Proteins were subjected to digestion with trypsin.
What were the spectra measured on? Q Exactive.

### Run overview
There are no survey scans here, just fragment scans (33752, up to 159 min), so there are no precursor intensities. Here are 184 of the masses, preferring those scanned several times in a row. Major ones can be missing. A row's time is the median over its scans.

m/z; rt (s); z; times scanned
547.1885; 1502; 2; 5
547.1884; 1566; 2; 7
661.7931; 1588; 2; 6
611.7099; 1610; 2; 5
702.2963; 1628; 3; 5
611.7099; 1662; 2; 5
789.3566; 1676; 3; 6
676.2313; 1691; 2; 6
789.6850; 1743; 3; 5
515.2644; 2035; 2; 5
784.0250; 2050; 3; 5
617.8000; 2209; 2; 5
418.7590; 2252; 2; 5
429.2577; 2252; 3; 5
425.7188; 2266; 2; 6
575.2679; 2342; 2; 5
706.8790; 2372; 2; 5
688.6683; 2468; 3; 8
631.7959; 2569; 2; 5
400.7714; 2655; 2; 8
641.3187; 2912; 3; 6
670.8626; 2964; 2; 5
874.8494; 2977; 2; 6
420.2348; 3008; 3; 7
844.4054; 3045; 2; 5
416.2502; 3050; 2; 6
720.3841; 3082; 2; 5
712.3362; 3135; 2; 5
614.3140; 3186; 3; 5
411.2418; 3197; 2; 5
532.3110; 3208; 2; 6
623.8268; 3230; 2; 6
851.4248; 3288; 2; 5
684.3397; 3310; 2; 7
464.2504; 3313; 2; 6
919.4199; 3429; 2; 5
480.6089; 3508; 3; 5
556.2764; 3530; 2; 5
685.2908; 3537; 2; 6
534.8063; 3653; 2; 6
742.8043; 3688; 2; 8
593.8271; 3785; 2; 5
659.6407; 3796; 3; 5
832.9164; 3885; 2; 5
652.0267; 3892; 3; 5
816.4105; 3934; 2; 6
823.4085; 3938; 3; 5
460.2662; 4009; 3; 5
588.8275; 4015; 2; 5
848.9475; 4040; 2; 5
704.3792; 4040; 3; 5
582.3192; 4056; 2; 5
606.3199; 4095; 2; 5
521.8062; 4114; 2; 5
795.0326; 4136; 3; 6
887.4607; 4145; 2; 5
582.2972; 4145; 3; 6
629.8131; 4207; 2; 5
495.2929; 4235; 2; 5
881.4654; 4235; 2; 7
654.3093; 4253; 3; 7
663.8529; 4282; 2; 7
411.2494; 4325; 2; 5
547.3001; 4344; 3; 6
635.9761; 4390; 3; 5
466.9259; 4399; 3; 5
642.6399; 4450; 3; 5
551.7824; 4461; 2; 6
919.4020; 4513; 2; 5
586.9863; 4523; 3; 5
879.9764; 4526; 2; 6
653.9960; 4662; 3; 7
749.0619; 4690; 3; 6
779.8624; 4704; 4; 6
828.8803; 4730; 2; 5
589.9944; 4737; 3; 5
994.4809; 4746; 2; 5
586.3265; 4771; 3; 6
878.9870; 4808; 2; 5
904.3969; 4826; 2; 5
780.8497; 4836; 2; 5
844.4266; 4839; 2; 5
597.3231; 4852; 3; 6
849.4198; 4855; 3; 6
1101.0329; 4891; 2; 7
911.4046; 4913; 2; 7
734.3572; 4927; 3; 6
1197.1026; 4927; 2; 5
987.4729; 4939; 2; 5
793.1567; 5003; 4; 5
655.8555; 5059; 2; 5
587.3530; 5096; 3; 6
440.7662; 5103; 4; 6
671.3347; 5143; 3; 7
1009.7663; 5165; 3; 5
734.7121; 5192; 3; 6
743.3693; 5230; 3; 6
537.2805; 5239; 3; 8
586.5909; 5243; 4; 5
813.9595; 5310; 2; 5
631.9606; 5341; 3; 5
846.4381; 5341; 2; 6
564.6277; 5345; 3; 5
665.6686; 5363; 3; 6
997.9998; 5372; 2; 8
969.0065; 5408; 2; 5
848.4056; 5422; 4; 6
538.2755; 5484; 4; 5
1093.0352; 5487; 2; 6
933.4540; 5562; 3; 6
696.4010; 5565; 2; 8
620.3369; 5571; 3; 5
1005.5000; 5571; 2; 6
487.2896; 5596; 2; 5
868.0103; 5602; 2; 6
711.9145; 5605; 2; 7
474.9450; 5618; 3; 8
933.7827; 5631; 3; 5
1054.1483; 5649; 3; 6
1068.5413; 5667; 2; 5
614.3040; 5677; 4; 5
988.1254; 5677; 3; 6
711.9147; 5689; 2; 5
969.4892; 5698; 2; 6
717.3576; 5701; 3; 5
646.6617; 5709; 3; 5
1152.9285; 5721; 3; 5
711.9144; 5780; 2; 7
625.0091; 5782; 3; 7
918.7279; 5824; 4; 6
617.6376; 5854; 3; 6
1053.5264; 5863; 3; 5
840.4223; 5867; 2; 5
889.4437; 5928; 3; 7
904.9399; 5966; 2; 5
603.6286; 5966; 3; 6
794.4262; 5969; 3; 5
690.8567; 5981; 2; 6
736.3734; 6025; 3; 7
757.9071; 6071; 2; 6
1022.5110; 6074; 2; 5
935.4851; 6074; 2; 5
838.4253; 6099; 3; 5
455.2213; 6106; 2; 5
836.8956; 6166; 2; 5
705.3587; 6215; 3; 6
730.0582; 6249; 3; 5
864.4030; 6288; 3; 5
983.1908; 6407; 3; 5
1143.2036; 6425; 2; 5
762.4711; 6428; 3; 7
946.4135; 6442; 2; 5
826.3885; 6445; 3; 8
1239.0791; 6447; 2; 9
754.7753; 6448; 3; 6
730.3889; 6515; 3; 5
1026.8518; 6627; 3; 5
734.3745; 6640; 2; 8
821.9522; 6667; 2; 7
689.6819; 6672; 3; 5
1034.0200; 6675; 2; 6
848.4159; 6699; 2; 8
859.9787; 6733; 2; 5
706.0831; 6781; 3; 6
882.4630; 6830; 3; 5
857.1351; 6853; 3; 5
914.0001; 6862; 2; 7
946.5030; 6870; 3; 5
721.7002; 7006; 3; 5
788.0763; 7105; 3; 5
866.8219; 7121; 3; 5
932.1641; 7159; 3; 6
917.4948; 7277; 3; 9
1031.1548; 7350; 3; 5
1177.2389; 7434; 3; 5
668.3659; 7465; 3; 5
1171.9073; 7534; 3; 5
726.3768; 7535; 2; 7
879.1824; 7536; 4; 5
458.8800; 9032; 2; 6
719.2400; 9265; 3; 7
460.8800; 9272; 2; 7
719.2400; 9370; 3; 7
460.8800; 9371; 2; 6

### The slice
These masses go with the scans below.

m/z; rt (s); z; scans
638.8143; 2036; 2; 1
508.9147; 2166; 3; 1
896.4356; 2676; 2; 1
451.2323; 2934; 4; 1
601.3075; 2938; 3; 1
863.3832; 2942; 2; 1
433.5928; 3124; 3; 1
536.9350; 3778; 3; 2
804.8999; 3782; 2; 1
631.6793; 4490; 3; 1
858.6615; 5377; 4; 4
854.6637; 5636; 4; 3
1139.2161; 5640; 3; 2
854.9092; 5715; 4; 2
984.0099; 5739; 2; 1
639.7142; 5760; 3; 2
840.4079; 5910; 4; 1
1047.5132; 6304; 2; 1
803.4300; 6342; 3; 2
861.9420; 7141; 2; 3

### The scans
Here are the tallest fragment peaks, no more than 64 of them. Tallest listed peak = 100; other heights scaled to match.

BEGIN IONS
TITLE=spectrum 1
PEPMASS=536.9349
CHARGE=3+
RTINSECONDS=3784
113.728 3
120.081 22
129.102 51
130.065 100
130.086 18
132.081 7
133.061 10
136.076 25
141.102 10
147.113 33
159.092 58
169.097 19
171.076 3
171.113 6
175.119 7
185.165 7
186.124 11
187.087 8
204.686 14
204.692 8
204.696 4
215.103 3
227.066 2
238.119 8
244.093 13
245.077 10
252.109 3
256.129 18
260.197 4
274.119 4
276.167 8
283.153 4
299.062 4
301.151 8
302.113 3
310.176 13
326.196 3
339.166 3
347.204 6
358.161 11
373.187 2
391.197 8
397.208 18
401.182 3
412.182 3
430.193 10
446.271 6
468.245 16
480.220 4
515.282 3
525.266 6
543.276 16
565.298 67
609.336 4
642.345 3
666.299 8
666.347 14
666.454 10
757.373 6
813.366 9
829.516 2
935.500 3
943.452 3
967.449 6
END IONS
Interpretation: GKDEIVDWTPASYK
Confidence: 99%
Matched peaks: 129.10: y1-H2O+, 130.09: y1-NH3+, 136.08: Imm-Y, 147.11: y1+, 159.09: Imm-W, 169.10: b2-NH3+, 186.12: b2+, 215.10: VD internal, 227.07: DE-H2O internal, 238.12: PAS-H2O internal, 245.08: DE internal, 256.13: PAS internal, 274.12: DW-CO internal, 283.15: y5++, 301.15: b3+, 302.11: DW internal, 310.18: y2+, 358.16: DEI internal, 397.21: y3+, 401.18: VDW internal, 412.18: b4-H2O+, 430.19: b4+, 468.25: y4+, 515.28: a5+, 525.27: b5-H2O+, 543.28: b5+, 565.30: y5+, 642.35: b6+, 666.35: y6+, 757.37: b7+, 943.45: b8+, 967.45: y8+

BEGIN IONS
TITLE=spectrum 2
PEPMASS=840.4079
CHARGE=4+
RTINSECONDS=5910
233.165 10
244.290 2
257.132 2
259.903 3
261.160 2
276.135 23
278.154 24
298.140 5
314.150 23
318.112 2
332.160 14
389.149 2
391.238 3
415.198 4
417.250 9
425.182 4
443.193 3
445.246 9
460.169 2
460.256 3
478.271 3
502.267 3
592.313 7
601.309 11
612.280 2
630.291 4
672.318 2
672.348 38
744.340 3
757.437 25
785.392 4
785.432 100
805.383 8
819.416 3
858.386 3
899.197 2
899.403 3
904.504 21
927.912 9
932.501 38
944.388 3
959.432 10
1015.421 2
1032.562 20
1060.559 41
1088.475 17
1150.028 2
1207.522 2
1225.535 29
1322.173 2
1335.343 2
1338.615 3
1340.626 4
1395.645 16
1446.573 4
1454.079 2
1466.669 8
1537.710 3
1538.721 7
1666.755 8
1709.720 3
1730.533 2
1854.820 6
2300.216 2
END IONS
Interpretation: FRAPEALFQPSFLGMEAAGIHETCYNSIMK
Confidence: 99%
Matched peaks: 233.17: LF-CO internal, 261.16: LF internal, 276.14: FQ internal, 278.15: y2+, 298.14: APE internal, 314.15: PSF-H2O internal, 318.11: GME internal, 332.16: PSF internal, 389.15: GMEA internal, 391.24: y3+, 445.25: PSFL internal, 460.26: y4-H2O+, 478.27: y4+, 502.27: PSFLG internal, 592.31: y5+, 601.31: b5+, 672.35: b6+, 757.44: a7+, 785.43: b7+, 858.39: y7+, 899.40: y16++, 904.50: a8+, 927.91: y17++, 932.50: b8+, 959.43: y8+, 1032.56: a9+, 1060.56: b9+, 1088.48: y9+, 1150.03: y21++, 1207.52: y10-H2O+, 1225.54: y10+, 1338.62: y11+, 1395.65: y12+, 1466.67: y13+, 1537.71: y14+, 1666.76: y15+, 1854.82: y17+

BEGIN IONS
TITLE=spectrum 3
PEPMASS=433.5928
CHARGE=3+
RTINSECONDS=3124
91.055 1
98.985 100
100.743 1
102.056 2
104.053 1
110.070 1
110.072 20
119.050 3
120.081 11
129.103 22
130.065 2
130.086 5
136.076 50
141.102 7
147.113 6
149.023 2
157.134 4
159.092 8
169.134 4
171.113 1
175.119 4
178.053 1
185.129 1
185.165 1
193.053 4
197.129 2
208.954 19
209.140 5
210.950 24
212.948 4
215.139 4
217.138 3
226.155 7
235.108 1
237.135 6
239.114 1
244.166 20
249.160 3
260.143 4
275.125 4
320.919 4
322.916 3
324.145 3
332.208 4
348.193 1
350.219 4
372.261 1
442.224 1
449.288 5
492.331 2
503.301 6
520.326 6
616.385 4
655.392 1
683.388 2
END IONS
Interpretation: HVLVAYIMKPK
Confidence: 99%
Matched peaks: 104.05: Imm-M, 110.07: Imm-H, 129.10: y1-H2O+, 130.09: y1-NH3+, 136.08: Imm-Y, 147.11: y1+, 209.14: a2+, 226.16: y2-H2O+, 237.14: b2+, 244.17: y2+, 332.21: b3-H2O+, 348.19: AYI internal, 350.22: b3+, 372.26: y3+, 449.29: b4+, 492.33: a5+, 503.30: y4+, 520.33: b5+, 616.39: y5+, 655.39: a6+, 683.39: b6+

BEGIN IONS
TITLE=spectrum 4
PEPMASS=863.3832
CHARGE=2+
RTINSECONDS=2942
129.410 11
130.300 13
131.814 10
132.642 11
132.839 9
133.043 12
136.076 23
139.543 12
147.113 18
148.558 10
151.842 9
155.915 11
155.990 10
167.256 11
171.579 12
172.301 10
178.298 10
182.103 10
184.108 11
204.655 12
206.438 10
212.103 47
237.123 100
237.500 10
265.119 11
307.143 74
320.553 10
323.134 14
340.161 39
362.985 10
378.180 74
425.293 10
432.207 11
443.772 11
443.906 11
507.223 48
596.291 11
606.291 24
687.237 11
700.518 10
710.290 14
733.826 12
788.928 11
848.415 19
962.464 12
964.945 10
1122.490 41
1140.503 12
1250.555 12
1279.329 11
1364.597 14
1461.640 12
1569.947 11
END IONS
Interpretation: TYPNQC[Carbamidomethyl]NLEVEAC[Carbamidomethyl]K
Confidence: 99%
Matched peaks: 133.04: Imm-C(cam), 136.08: Imm-Y, 147.11: y1+, 184.11: PN-CO internal, 212.10: PN internal, 237.12: a2+, 265.12: b2+, 307.14: y2+, 340.16: PNQ internal, 378.18: y3+, 507.22: y4+, 606.29: y5+, 848.42: y7+, 962.46: y8+, 1122.49: y9+, 1250.56: y10+, 1364.60: y11+, 1461.64: y12+

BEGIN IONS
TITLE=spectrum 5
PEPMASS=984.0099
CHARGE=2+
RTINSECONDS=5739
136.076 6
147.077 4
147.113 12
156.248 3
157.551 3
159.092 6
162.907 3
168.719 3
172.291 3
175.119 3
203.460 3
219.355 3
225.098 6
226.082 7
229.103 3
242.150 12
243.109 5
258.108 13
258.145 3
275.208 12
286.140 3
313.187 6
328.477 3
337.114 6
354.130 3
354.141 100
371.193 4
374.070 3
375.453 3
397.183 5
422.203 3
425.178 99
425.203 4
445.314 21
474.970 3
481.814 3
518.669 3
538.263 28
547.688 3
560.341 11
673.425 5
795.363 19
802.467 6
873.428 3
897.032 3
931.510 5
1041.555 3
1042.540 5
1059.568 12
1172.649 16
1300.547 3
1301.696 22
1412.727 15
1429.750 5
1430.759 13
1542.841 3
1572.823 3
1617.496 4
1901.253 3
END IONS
Interpretation: [Gln->pyro-Glu]-QNQALQELQEEIDGLKK
Confidence: 99%
Matched peaks: 147.11: y1+, 226.08: b2+, 242.15: LQ internal, 243.11: NQ internal, 258.11: QE internal, 275.21: y2+, 286.14: IDG internal, 313.19: QAL internal, 337.11: b3-NH3+, 354.14: b3+, 371.19: LQE internal, 397.18: a4+, 425.18: b4+, 445.31: y4+, 538.26: b5+, 560.34: y5+, 673.43: y6+, 795.36: b7+, 802.47: y7+, 931.51: y8+, 1041.56: y9-H2O+, 1042.54: y9-NH3+, 1059.57: y9+, 1172.65: y10+, 1301.70: y11+, 1412.73: y12-NH3+, 1429.75: y12+, 1542.84: y13+

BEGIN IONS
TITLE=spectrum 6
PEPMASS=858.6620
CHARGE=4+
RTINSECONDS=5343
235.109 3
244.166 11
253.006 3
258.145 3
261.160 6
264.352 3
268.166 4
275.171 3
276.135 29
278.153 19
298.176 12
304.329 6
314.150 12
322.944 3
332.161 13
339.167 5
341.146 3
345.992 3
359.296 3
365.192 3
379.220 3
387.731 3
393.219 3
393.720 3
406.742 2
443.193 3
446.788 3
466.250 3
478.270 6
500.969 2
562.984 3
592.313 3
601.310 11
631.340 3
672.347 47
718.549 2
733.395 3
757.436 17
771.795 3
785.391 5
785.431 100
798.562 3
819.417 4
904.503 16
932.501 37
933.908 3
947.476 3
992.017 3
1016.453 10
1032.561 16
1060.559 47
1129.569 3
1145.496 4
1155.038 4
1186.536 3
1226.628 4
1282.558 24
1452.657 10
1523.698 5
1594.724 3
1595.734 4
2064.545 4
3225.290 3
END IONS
Against scan 2, the neutral mass is about 73.02 Da heavier. Recurring here: scan 2's b5+, b6+, b7+, b8+, b9+, y2+, y4+ and y5+. Shifted by that mass, divided by the ion's charge: scan 2's y21++ to 1186.54.
Interpretation: FRAPEALFQPSFLGM[Oxidation]EAAGIHETC[Carbamidomethyl]YNSIMK
Confidence: 90%
Matched peaks: 235.11: SF internal, 261.16: LF internal, 276.14: FQ internal, 278.15: y2+, 314.15: PSF-H2O internal, 332.16: PSF internal, 393.22: b7++, 478.27: y4+, 592.31: y5+, 601.31: b5+, 672.35: b6+, 757.44: a7+, 785.43: b7+, 904.50: a8+, 932.50: b8+, 1016.45: y8+, 1032.56: a9+, 1060.56: b9+, 1145.50: y9+, 1186.54: y21++, 1226.63: b11-H2O+, 1282.56: y10+, 1452.66: y12+, 1523.70: y13+, 1594.72: y14+, 1595.73: y14+ 13C

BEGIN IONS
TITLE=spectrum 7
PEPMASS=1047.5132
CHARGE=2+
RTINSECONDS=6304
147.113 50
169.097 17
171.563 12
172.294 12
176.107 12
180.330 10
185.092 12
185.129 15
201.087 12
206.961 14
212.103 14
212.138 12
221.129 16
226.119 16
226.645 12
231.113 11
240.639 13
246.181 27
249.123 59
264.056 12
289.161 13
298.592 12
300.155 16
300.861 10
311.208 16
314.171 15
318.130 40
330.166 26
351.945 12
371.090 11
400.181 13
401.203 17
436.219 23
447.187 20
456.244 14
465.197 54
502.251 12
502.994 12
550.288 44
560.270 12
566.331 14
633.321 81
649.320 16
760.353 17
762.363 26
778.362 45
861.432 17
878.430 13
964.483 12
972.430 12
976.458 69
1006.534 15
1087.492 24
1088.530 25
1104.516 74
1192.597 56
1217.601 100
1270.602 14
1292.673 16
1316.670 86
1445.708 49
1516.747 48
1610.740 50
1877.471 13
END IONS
Interpretation: FTTDLAEVIQDVESNADVK
Confidence: 99%
Matched peaks: 147.11: y1+, 185.13: LA internal, 201.09: AE internal, 221.13: a2+, 231.11: b2-H2O+, 246.18: y2+, 249.12: b2+, 300.16: DLA internal, 314.17: LAE internal, 318.13: TTD internal, 330.17: TDL internal, 400.18: NADV internal, 401.20: TDLA internal, 447.19: b4-H2O+, 456.24: VIQD internal, 465.20: b4+, 560.27: b5-H2O+, 633.32: y6+, 649.32: b6+, 760.35: b7-H2O+, 762.36: y7+, 778.36: b7+, 861.43: y8+, 976.46: y9+, 1087.49: y10-NH3+, 1104.52: y10+, 1217.60: y11+, 1316.67: y12+, 1445.71: y13+, 1516.75: y14+

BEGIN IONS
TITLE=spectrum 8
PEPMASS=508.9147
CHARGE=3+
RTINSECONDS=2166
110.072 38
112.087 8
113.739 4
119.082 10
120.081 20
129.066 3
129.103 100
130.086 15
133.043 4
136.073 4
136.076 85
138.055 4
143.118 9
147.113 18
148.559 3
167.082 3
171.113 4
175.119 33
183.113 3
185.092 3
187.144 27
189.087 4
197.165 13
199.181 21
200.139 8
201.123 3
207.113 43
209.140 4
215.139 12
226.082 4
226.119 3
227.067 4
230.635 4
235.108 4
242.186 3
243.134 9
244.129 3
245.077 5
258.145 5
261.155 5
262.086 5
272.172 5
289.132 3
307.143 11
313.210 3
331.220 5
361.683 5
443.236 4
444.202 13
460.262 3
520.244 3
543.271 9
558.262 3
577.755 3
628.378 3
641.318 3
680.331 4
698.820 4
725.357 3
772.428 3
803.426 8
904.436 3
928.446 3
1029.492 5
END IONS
Interpretation: KLEDTTDFDERR
Confidence: 90%
Matched peaks: 112.09: Imm-R-NH3, 120.08: Imm-F, 175.12: y1+, 230.64: y3++, 242.19: b2+, 313.21: y2-H2O+, 331.22: y2+, 361.68: y5++, 443.24: y3-NH3+, 460.26: y3+, 520.24: y8++, 558.26: y4-NH3+, 577.76: y9++, 698.82: y11++

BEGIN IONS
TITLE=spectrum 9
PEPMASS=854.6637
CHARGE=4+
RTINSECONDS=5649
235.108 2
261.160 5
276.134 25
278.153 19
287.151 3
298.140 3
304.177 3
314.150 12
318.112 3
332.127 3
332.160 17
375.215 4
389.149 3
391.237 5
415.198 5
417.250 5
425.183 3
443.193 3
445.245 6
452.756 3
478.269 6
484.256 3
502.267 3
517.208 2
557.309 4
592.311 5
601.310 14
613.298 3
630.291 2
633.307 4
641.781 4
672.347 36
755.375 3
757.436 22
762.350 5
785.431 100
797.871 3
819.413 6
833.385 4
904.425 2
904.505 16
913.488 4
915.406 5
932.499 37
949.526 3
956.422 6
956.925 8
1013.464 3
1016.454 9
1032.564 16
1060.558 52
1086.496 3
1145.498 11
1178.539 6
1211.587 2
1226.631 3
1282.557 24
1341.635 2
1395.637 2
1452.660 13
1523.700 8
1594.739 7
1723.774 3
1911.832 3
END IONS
Against scan 2, this peptide measures about 57.02 Da heavier. Recurring here: scan 2's b6+, b7+, b8+, b9+, y2+, y3+, y4+ and y5+. Shifted by that mass: that scan's y7+ to 915.41, y8+ to 1016.45, y9+ to 1145.50, y10+ to 1282.56, y11+ to 1395.64.
Interpretation: FRAPEALFQPSFLGMEAAGIHETC[Carbamidomethyl]YNSIMK
Confidence: 99%
Matched peaks: 235.11: SF internal, 261.16: LF internal, 276.13: FQ internal, 278.15: y2+, 287.15: b2-NH3+, 298.14: APE internal, 304.18: b2+, 314.15: PSF-H2O internal, 318.11: GME internal, 332.13: MEA internal, 332.16: PSF internal, 375.22: b3+, 389.15: GMEA internal, 391.24: y3+, 445.25: PSFL internal, 478.27: y4+, 502.27: PSFLG internal, 592.31: y5+, 601.31: b5+, 633.31: PSFLGM internal, 641.78: y10++, 672.35: b6+, 755.38: y6+, 757.44: a7+, 762.35: y13++, 785.43: b7+, 797.87: y14++, 904.51: a8+, 915.41: y7+, 932.50: b8+, 956.42: y17++, 956.93: y17++ 13C, 1016.45: y8+, 1032.56: a9+, 1060.56: b9+, 1086.50: y19++, 1145.50: y9+, 1178.54: y21++, 1226.63: b11-H2O+, 1282.56: y10+, 1395.64: y11+, 1452.66: y12+, 1523.70: y13+, 1594.74: y14+, 1723.77: y15+, 1911.83: y17+

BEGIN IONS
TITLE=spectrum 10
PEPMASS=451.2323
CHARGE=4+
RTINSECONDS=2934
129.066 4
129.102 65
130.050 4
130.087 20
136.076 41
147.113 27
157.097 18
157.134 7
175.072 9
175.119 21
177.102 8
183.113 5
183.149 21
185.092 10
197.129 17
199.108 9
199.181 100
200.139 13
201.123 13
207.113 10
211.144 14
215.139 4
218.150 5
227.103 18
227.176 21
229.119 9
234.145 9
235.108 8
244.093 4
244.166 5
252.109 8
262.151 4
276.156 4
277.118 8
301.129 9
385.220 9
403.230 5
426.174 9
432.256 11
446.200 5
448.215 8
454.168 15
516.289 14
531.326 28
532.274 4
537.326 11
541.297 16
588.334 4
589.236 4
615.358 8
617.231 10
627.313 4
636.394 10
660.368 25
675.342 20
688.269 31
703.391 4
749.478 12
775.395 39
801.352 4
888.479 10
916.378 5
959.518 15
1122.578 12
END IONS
Interpretation: LIDSNHYALDEVREK
Confidence: 99%
Matched peaks: 129.10: y1-H2O+, 130.09: y1-NH3+, 136.08: Imm-Y, 147.11: y1+, 199.18: a2+, 227.18: b2+, 276.16: y2+, 385.22: EVR internal, 432.26: y3+, 454.17: DSNH internal, 531.33: y4+, 660.37: y5+, 775.40: y6+, 888.48: y7+, 959.52: y8+, 1122.58: y9+

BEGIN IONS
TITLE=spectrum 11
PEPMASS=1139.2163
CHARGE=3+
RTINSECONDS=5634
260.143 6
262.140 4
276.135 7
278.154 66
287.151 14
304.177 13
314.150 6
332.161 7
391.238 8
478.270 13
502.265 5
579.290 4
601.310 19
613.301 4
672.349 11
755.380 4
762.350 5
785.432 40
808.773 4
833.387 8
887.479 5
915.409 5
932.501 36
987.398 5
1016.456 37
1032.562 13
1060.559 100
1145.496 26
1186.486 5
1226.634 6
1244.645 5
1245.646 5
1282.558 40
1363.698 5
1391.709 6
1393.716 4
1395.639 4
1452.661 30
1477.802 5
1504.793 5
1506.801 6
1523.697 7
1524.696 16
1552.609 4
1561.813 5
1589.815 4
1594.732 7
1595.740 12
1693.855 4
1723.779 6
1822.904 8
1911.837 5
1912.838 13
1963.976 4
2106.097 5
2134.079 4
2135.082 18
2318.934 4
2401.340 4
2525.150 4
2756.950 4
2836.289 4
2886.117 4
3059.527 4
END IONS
The same neutral mass as scan 9, at another charge and at about the same time. The peaks in common include that scan's y10+, y11+, y12+, y13+, y13++, y14+, y15+ and y17+.
Interpretation: FRAPEALFQPSFLGMEAAGIHETC[Carbamidomethyl]YNSIMK
Confidence: 99%
Matched peaks: 260.14: y2-H2O+, 276.14: FQ internal, 278.15: y2+, 287.15: b2-NH3+, 304.18: b2+, 314.15: PSF-H2O internal, 332.16: PSF internal, 391.24: y3+, 478.27: y4+, 502.27: PSFLG internal, 601.31: b5+, 672.35: b6+, 755.38: y6+, 762.35: y13++, 785.43: b7+, 915.41: y7+, 932.50: b8+, 1016.46: y8+, 1032.56: a9+, 1060.56: b9+, 1145.50: y9+, 1226.63: b11-H2O+, 1244.65: b11+, 1245.65: b11+ 13C, 1282.56: y10+, 1391.71: b12+, 1395.64: y11+, 1452.66: y12+, 1504.79: b13+, 1523.70: y13+, 1561.81: b14+, 1594.73: y14+, 1595.74: y14+ 13C, 1723.78: y15+, 1911.84: y17+, 1963.98: b18+, 2106.10: a20+, 2134.08: b20+

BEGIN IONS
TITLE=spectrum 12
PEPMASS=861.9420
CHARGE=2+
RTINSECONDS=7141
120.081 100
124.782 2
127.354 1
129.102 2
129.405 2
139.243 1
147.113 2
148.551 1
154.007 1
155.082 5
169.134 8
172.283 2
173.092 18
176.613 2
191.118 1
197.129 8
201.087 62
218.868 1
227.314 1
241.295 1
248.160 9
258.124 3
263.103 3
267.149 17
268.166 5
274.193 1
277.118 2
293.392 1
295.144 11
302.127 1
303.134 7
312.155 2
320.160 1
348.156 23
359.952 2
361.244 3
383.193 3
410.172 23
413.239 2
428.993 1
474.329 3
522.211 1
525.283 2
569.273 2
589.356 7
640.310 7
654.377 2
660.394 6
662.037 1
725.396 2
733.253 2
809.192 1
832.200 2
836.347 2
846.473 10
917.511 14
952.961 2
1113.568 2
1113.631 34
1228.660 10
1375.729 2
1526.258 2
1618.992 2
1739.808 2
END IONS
Interpretation: AEFFDPVAWADLLTK
Confidence: 99%
Matched peaks: 120.08: Imm-F, 129.10: y1-H2O+, 147.11: y1+, 169.13: PV-CO internal, 173.09: a2+, 197.13: PV internal, 201.09: b2+, 248.16: y2+, 258.12: AW internal, 263.10: FD internal, 267.15: FF-CO internal, 268.17: PVA internal, 277.12: EF internal, 295.14: FF internal, 312.16: DPV internal, 320.16: a3+, 348.16: b3+, 361.24: y3+, 383.19: DPVA internal, 410.17: FFD internal, 413.24: ADLL internal, 474.33: y4+, 525.28: PVAWA internal, 589.36: y5+, 640.31: PVAWAD internal, 660.39: y6+, 846.47: y7+, 917.51: y8+, 1113.63: y10+, 1228.66: y11+, 1375.73: y12+

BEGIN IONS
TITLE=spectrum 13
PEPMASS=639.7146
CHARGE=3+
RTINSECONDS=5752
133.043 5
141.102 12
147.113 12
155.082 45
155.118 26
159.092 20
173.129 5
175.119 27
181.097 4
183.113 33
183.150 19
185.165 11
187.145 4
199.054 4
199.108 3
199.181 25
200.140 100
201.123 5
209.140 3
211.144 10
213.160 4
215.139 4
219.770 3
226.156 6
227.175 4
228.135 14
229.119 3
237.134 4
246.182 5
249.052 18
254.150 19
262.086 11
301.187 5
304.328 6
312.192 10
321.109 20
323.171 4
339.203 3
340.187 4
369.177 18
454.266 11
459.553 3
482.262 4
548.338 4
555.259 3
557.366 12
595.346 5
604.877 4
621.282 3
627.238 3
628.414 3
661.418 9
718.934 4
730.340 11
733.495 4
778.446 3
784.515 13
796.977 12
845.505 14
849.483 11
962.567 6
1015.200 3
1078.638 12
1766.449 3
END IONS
Interpretation: NLPGVDLLPVDRLNLLR
Confidence: 99%
Matched peaks: 175.12: y1+, 200.14: a2+, 228.14: b2+, 254.15: PGV internal, 369.18: PGVD internal, 482.26: PGVDL internal, 548.34: y9++, 595.35: PGVDLL internal, 604.88: y10++, 628.41: y5+, 661.42: y11++, 718.93: y12++, 784.52: y6+, 796.98: y14++, 845.51: y15++, 1078.64: y9-NH3+

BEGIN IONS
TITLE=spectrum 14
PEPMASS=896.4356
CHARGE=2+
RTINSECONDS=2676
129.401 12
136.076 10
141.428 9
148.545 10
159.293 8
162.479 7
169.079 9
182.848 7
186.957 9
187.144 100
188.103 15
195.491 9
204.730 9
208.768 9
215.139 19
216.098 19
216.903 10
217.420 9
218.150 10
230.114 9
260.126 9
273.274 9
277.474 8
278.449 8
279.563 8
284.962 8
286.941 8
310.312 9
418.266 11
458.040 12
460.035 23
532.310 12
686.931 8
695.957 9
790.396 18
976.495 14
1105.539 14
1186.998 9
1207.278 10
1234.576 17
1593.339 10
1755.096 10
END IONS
Interpretation: TINTQEESVEENTVAK
Confidence: 99%
Matched peaks: 187.14: a2+, 215.14: b2+, 218.15: y2+, 418.27: y4+, 532.31: y5+, 790.40: y7+, 976.50: y9+, 1105.54: y10+, 1234.58: y11+

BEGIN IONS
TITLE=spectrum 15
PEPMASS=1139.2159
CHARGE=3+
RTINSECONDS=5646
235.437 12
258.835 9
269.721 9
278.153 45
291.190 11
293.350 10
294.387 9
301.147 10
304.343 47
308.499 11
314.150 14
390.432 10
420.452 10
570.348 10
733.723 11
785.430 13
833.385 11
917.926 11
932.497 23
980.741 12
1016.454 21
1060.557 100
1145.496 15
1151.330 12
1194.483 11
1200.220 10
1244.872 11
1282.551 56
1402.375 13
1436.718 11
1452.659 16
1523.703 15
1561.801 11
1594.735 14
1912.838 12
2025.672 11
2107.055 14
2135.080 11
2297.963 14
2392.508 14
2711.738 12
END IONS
Same neutral mass as scan 9, in a different charge state and at about the same time. The peaks in common include scan 9's b9+, y2+, y8+, y9+, y10+, y12+, y13+ and y14+.
Interpretation: FRAPEALFQPSFLGMEAAGIHETC[Carbamidomethyl]YNSIMK
Confidence: 90%
Matched peaks: 278.15: y2+, 785.43: b7+, 932.50: b8+, 1016.45: y8+, 1060.56: b9+, 1145.50: y9+, 1282.55: y10+, 1452.66: y12+, 1523.70: y13+, 1594.74: y14+

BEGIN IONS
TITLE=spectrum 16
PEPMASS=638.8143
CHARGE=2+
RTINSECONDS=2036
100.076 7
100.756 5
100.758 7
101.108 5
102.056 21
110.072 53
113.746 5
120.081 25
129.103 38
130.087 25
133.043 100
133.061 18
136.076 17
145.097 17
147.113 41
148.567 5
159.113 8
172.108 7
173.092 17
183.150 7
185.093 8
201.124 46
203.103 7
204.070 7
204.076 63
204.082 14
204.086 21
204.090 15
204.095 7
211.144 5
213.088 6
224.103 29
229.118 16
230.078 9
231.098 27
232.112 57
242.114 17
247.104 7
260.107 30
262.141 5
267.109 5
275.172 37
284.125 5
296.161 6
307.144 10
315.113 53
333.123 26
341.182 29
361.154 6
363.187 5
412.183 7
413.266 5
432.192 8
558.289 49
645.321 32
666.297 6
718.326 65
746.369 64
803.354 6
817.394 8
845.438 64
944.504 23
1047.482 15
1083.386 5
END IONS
Interpretation: ATC[Carbamidomethyl]VVTSPADGAK
Confidence: 99%
Matched peaks: 101.11: Imm-K, 129.10: y1-H2O+, 130.09: y1-NH3+, 133.04: Imm-C(cam), 145.10: a2+, 147.11: y1+, 173.09: b2+, 201.12: y2-NH3+, 275.17: y3+, 284.13: PAD internal, 315.11: b3-H2O+, 333.12: b3+, 361.15: TC[Carbamidomethyl]V internal, 412.18: PADGA internal, 432.19: b4+, 558.29: y6+, 645.32: y7+, 746.37: y8+, 845.44: y9+, 944.50: y10+

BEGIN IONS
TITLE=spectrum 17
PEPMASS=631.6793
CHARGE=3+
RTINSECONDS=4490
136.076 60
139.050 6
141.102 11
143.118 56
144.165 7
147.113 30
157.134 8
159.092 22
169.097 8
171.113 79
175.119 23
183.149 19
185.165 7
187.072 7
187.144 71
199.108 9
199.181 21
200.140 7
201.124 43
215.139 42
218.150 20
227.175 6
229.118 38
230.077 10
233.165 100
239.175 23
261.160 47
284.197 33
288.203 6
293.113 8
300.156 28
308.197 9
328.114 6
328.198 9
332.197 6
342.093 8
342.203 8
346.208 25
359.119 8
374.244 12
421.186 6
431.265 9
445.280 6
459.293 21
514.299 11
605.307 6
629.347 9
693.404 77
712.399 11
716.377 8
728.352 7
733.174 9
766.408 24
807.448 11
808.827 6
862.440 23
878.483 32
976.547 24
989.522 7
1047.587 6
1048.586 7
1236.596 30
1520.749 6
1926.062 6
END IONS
Interpretation: VAIFLLDNEANPHIQAK
Confidence: 99%
Matched peaks: 143.12: a2+, 147.11: y1+, 171.11: b2+, 200.14: y2-H2O+, 201.12: y2-NH3+, 218.15: y2+, 284.20: b3+, 328.20: y3-H2O+, 332.20: AIF internal, 342.20: LLD internal, 346.21: y3+, 359.12: DNE internal, 374.24: IFL internal, 431.27: b4+, 445.28: AIFL internal, 459.29: y4+, 693.40: y6+, 807.45: y7+, 878.48: y8+, 989.52: y9-H2O+, 1236.60: y11+

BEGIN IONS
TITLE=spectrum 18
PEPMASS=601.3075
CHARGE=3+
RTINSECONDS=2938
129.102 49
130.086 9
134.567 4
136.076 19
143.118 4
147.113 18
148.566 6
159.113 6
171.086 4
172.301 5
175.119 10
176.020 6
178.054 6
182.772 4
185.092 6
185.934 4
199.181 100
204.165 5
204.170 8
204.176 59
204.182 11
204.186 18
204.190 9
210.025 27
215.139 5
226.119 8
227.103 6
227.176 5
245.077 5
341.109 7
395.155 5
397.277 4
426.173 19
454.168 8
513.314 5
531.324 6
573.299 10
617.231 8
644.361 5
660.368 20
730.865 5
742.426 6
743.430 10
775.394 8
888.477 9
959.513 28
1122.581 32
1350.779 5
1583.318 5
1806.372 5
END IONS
Same neutral mass as scan 10, at another charge and at about the same time. Recurring here: scan 10's b2+, y1+, y4+, y5+, y6+, y7+, y8+ and y9+.
Interpretation: LIDSNHYALDEVREK
Confidence: 99%
Matched peaks: 129.10: y1-H2O+, 130.09: y1-NH3+, 136.08: Imm-Y, 147.11: y1+, 199.18: a2+, 227.18: b2+, 245.08: DE internal, 454.17: DSNH internal, 513.31: y4-H2O+, 531.32: y4+, 660.37: y5+, 730.87: y12++, 775.39: y6+, 888.48: y7+, 959.51: y8+, 1122.58: y9+

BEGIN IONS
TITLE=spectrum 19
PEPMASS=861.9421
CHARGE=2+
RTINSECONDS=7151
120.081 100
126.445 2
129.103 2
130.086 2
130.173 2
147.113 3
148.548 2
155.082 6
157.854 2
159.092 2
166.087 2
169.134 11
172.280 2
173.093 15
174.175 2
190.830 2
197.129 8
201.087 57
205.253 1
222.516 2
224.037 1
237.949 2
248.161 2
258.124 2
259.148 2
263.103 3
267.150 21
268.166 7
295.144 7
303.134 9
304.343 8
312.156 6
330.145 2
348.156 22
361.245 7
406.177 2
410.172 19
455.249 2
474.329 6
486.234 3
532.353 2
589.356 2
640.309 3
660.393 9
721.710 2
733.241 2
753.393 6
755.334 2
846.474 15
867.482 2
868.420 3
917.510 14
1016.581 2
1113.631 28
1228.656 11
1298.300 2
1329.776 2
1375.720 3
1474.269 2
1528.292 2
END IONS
The same precursor as scan 12 and at about the same time. Shared peaks include scan 12's y4+, y5+, y6+, y7+, y8+, y10+, y11+ and y12+.
Interpretation: AEFFDPVAWADLLTK
Confidence: 99%
Matched peaks: 120.08: Imm-F, 129.10: y1-H2O+, 130.09: y1-NH3+, 147.11: y1+, 159.09: Imm-W, 169.13: PV-CO internal, 173.09: a2+, 197.13: PV internal, 201.09: b2+, 248.16: y2+, 258.12: AW internal, 263.10: FD internal, 267.15: FF-CO internal, 268.17: PVA internal, 295.14: FF internal, 312.16: DPV internal, 330.15: b3-H2O+, 348.16: b3+, 361.25: y3+, 410.17: FFD internal, 474.33: y4+, 486.23: WADL internal, 589.36: y5+, 640.31: PVAWAD internal, 660.39: y6+, 753.39: y13-NH3++, 846.47: y7+, 917.51: y8+, 1016.58: y9+, 1113.63: y10+, 1228.66: y11+, 1375.72: y12+

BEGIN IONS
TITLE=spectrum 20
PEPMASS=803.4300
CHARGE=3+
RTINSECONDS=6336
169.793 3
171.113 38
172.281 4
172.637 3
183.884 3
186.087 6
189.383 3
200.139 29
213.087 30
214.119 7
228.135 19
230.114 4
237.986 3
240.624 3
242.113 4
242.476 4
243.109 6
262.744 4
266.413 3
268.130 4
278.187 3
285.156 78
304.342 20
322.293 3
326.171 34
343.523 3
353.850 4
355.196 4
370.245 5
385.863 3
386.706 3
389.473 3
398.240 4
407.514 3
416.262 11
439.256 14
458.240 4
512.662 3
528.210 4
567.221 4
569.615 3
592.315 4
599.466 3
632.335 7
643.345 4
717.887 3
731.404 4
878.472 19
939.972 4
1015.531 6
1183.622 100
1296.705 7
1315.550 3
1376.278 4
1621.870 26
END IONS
Interpretation: AVNLGQGFPDLLPAHFVSEALGR
Confidence: 99%
Matched peaks: 171.11: b2+, 186.09: GQ internal, 200.14: NL-CO internal, 213.09: PD internal, 214.12: VN internal, 228.14: NL internal, 243.11: GQG internal, 268.13: b3-NH3+, 285.16: b3+, 326.17: PDL internal, 370.25: a4+, 398.24: b4+, 416.26: y4+, 439.26: PDLL internal, 592.32: y11++, 632.34: y6+, 731.40: y7+, 878.47: y8+, 1015.53: y9+, 1183.62: y11+, 1296.71: y12+, 1621.87: y15+

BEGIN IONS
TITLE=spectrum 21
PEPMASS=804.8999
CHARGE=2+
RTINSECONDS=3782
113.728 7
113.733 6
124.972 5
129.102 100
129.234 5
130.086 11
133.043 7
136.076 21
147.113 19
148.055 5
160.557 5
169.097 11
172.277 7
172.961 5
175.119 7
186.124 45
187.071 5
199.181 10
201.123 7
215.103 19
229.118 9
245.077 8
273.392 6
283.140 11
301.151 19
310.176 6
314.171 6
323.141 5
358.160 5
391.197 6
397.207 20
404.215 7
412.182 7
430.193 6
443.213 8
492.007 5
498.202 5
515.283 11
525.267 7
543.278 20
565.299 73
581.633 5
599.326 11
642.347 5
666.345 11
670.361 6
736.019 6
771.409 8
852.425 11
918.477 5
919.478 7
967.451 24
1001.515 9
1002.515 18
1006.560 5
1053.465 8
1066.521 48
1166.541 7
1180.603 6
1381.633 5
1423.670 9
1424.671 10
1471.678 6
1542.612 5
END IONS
Same neutral mass as scan 1, in a different charge state and at about the same time. The peaks in common include scan 1's b5+, b6+, y1+, y2+, y3+, y5+, y6+ and y8+.
Interpretation: GKDEIVDWTPASYK
Confidence: 99%
Matched peaks: 129.10: y1-H2O+, 130.09: y1-NH3+, 136.08: Imm-Y, 147.11: y1+, 169.10: b2-NH3+, 186.12: b2+, 215.10: VD internal, 245.08: DE internal, 283.14: b3-H2O+, 301.15: b3+, 310.18: y2+, 358.16: DEI internal, 397.21: y3+, 412.18: b4-H2O+, 430.19: b4+, 515.28: a5+, 525.27: b5-H2O+, 543.28: b5+, 565.30: y5+, 642.35: b6+, 666.35: y6+, 852.43: y7+, 967.45: y8+, 1066.52: y9+, 1423.67: y12+, 1424.67: y12+ 13C

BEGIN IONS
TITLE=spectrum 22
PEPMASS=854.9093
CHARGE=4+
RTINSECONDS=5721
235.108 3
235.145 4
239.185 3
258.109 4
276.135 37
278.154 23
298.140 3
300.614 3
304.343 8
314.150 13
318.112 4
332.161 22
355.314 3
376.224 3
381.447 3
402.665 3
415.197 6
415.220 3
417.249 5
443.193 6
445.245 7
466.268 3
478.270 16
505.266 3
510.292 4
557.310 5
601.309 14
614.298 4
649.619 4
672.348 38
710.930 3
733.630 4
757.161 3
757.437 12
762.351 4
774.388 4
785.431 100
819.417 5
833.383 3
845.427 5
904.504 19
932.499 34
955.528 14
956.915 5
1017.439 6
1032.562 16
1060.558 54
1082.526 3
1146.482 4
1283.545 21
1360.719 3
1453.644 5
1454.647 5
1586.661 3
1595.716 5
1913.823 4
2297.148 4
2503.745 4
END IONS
Compared with scan 11, the neutral mass is about 0.98 Da heavier. Recurring here: that scan's b5+, b6+, b7+, b8+, b9+, y2+ and y4+. Shifted by that mass: that scan's y8+ to 1017.44, y9+ to 1146.48, y10+ to 1283.55, y12+ to 1453.64, y14+ to 1595.72.
Interpretation: FRAPEALFQPSFLGMEAAGIHETC[Carbamidomethyl]YN[Deamidated]SIMK
Confidence: 85%
Matched peaks: 235.11: SF internal, 276.14: FQ internal, 278.15: y2+, 298.14: APE internal, 314.15: PSF-H2O internal, 318.11: GME internal, 332.16: PSF internal, 445.25: PSFL internal, 478.27: y4+, 601.31: b5+, 672.35: b6+, 757.44: a7+, 785.43: b7+, 904.50: a8+, 932.50: b8+, 956.92: y17++, 1017.44: y8+, 1032.56: a9+, 1060.56: b9+, 1146.48: y9+, 1283.55: y10+, 1453.64: y12+, 1454.65: y12+ 13C, 1595.72: y14+

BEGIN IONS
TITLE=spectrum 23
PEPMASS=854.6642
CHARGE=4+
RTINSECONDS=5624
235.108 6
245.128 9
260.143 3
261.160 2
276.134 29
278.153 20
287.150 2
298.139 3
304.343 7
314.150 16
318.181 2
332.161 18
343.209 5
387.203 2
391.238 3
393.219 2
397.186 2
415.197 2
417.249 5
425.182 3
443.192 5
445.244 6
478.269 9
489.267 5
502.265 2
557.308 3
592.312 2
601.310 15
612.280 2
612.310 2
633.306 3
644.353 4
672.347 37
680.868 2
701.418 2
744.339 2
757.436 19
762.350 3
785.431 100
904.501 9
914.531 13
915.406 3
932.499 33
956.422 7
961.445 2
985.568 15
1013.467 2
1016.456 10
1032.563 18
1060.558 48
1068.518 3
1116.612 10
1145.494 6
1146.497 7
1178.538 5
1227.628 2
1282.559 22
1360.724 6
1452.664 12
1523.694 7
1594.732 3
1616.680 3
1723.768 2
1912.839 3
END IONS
The same neutral mass as scan 11, at another charge and at about the same time. The peaks in common include scan 11's y8+, y9+, y10+, y12+, y13+, y13++, y14+ and y15+.
Interpretation: FRAPEALFQPSFLGMEAAGIHETC[Carbamidomethyl]YNSIMK
Confidence: 99%
Matched peaks: 235.11: SF internal, 260.14: y2-H2O+, 261.16: LF internal, 276.13: FQ internal, 278.15: y2+, 287.15: b2-NH3+, 298.14: APE internal, 314.15: PSF-H2O internal, 318.18: FLG internal, 332.16: PSF internal, 391.24: y3+, 393.22: b7++, 445.24: PSFL internal, 478.27: y4+, 502.27: PSFLG internal, 592.31: y5+, 601.31: b5+, 633.31: PSFLGM internal, 644.35: a6+, 672.35: b6+, 757.44: a7+, 762.35: y13++, 785.43: b7+, 904.50: a8+, 915.41: y7+, 932.50: b8+, 956.42: y17++, 1016.46: y8+, 1032.56: a9+, 1060.56: b9+, 1145.49: y9+, 1146.50: y9+ 13C, 1178.54: y21++, 1282.56: y10+, 1452.66: y12+, 1523.69: y13+, 1594.73: y14+, 1723.77: y15+

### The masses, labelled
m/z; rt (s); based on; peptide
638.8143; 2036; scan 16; ATC[Carbamidomethyl]VVTSPADGAK
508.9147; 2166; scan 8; KLEDTTDFDERR
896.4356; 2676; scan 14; TINTQEESVEENTVAK
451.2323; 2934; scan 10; LIDSNHYALDEVREK
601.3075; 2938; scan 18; LIDSNHYALDEVREK
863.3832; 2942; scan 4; TYPNQC[Carbamidomethyl]NLEVEAC[Carbamidomethyl]K
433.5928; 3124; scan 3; HVLVAYIMKPK
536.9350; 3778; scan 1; GKDEIVDWTPASYK
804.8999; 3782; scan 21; GKDEIVDWTPASYK
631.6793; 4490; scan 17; VAIFLLDNEANPHIQAK
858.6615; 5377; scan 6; FRAPEALFQPSFLGM[Oxidation]EAAGIHETC[Carbamidomethyl]YNSIMK
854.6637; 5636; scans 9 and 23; FRAPEALFQPSFLGMEAAGIHETC[Carbamidomethyl]YNSIMK
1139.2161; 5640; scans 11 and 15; FRAPEALFQPSFLGMEAAGIHETC[Carbamidomethyl]YNSIMK
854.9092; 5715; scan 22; FRAPEALFQPSFLGMEAAGIHETC[Carbamidomethyl]YN[Deamidated]SIMK
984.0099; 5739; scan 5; [Gln->pyro-Glu]-QNQALQELQEEIDGLKK
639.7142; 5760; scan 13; NLPGVDLLPVDRLNLLR
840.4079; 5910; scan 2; FRAPEALFQPSFLGMEAAGIHETCYNSIMK
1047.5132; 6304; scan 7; FTTDLAEVIQDVESNADVK
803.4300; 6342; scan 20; AVNLGQGFPDLLPAHFVSEALGR
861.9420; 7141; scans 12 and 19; AEFFDPVAWADLLTK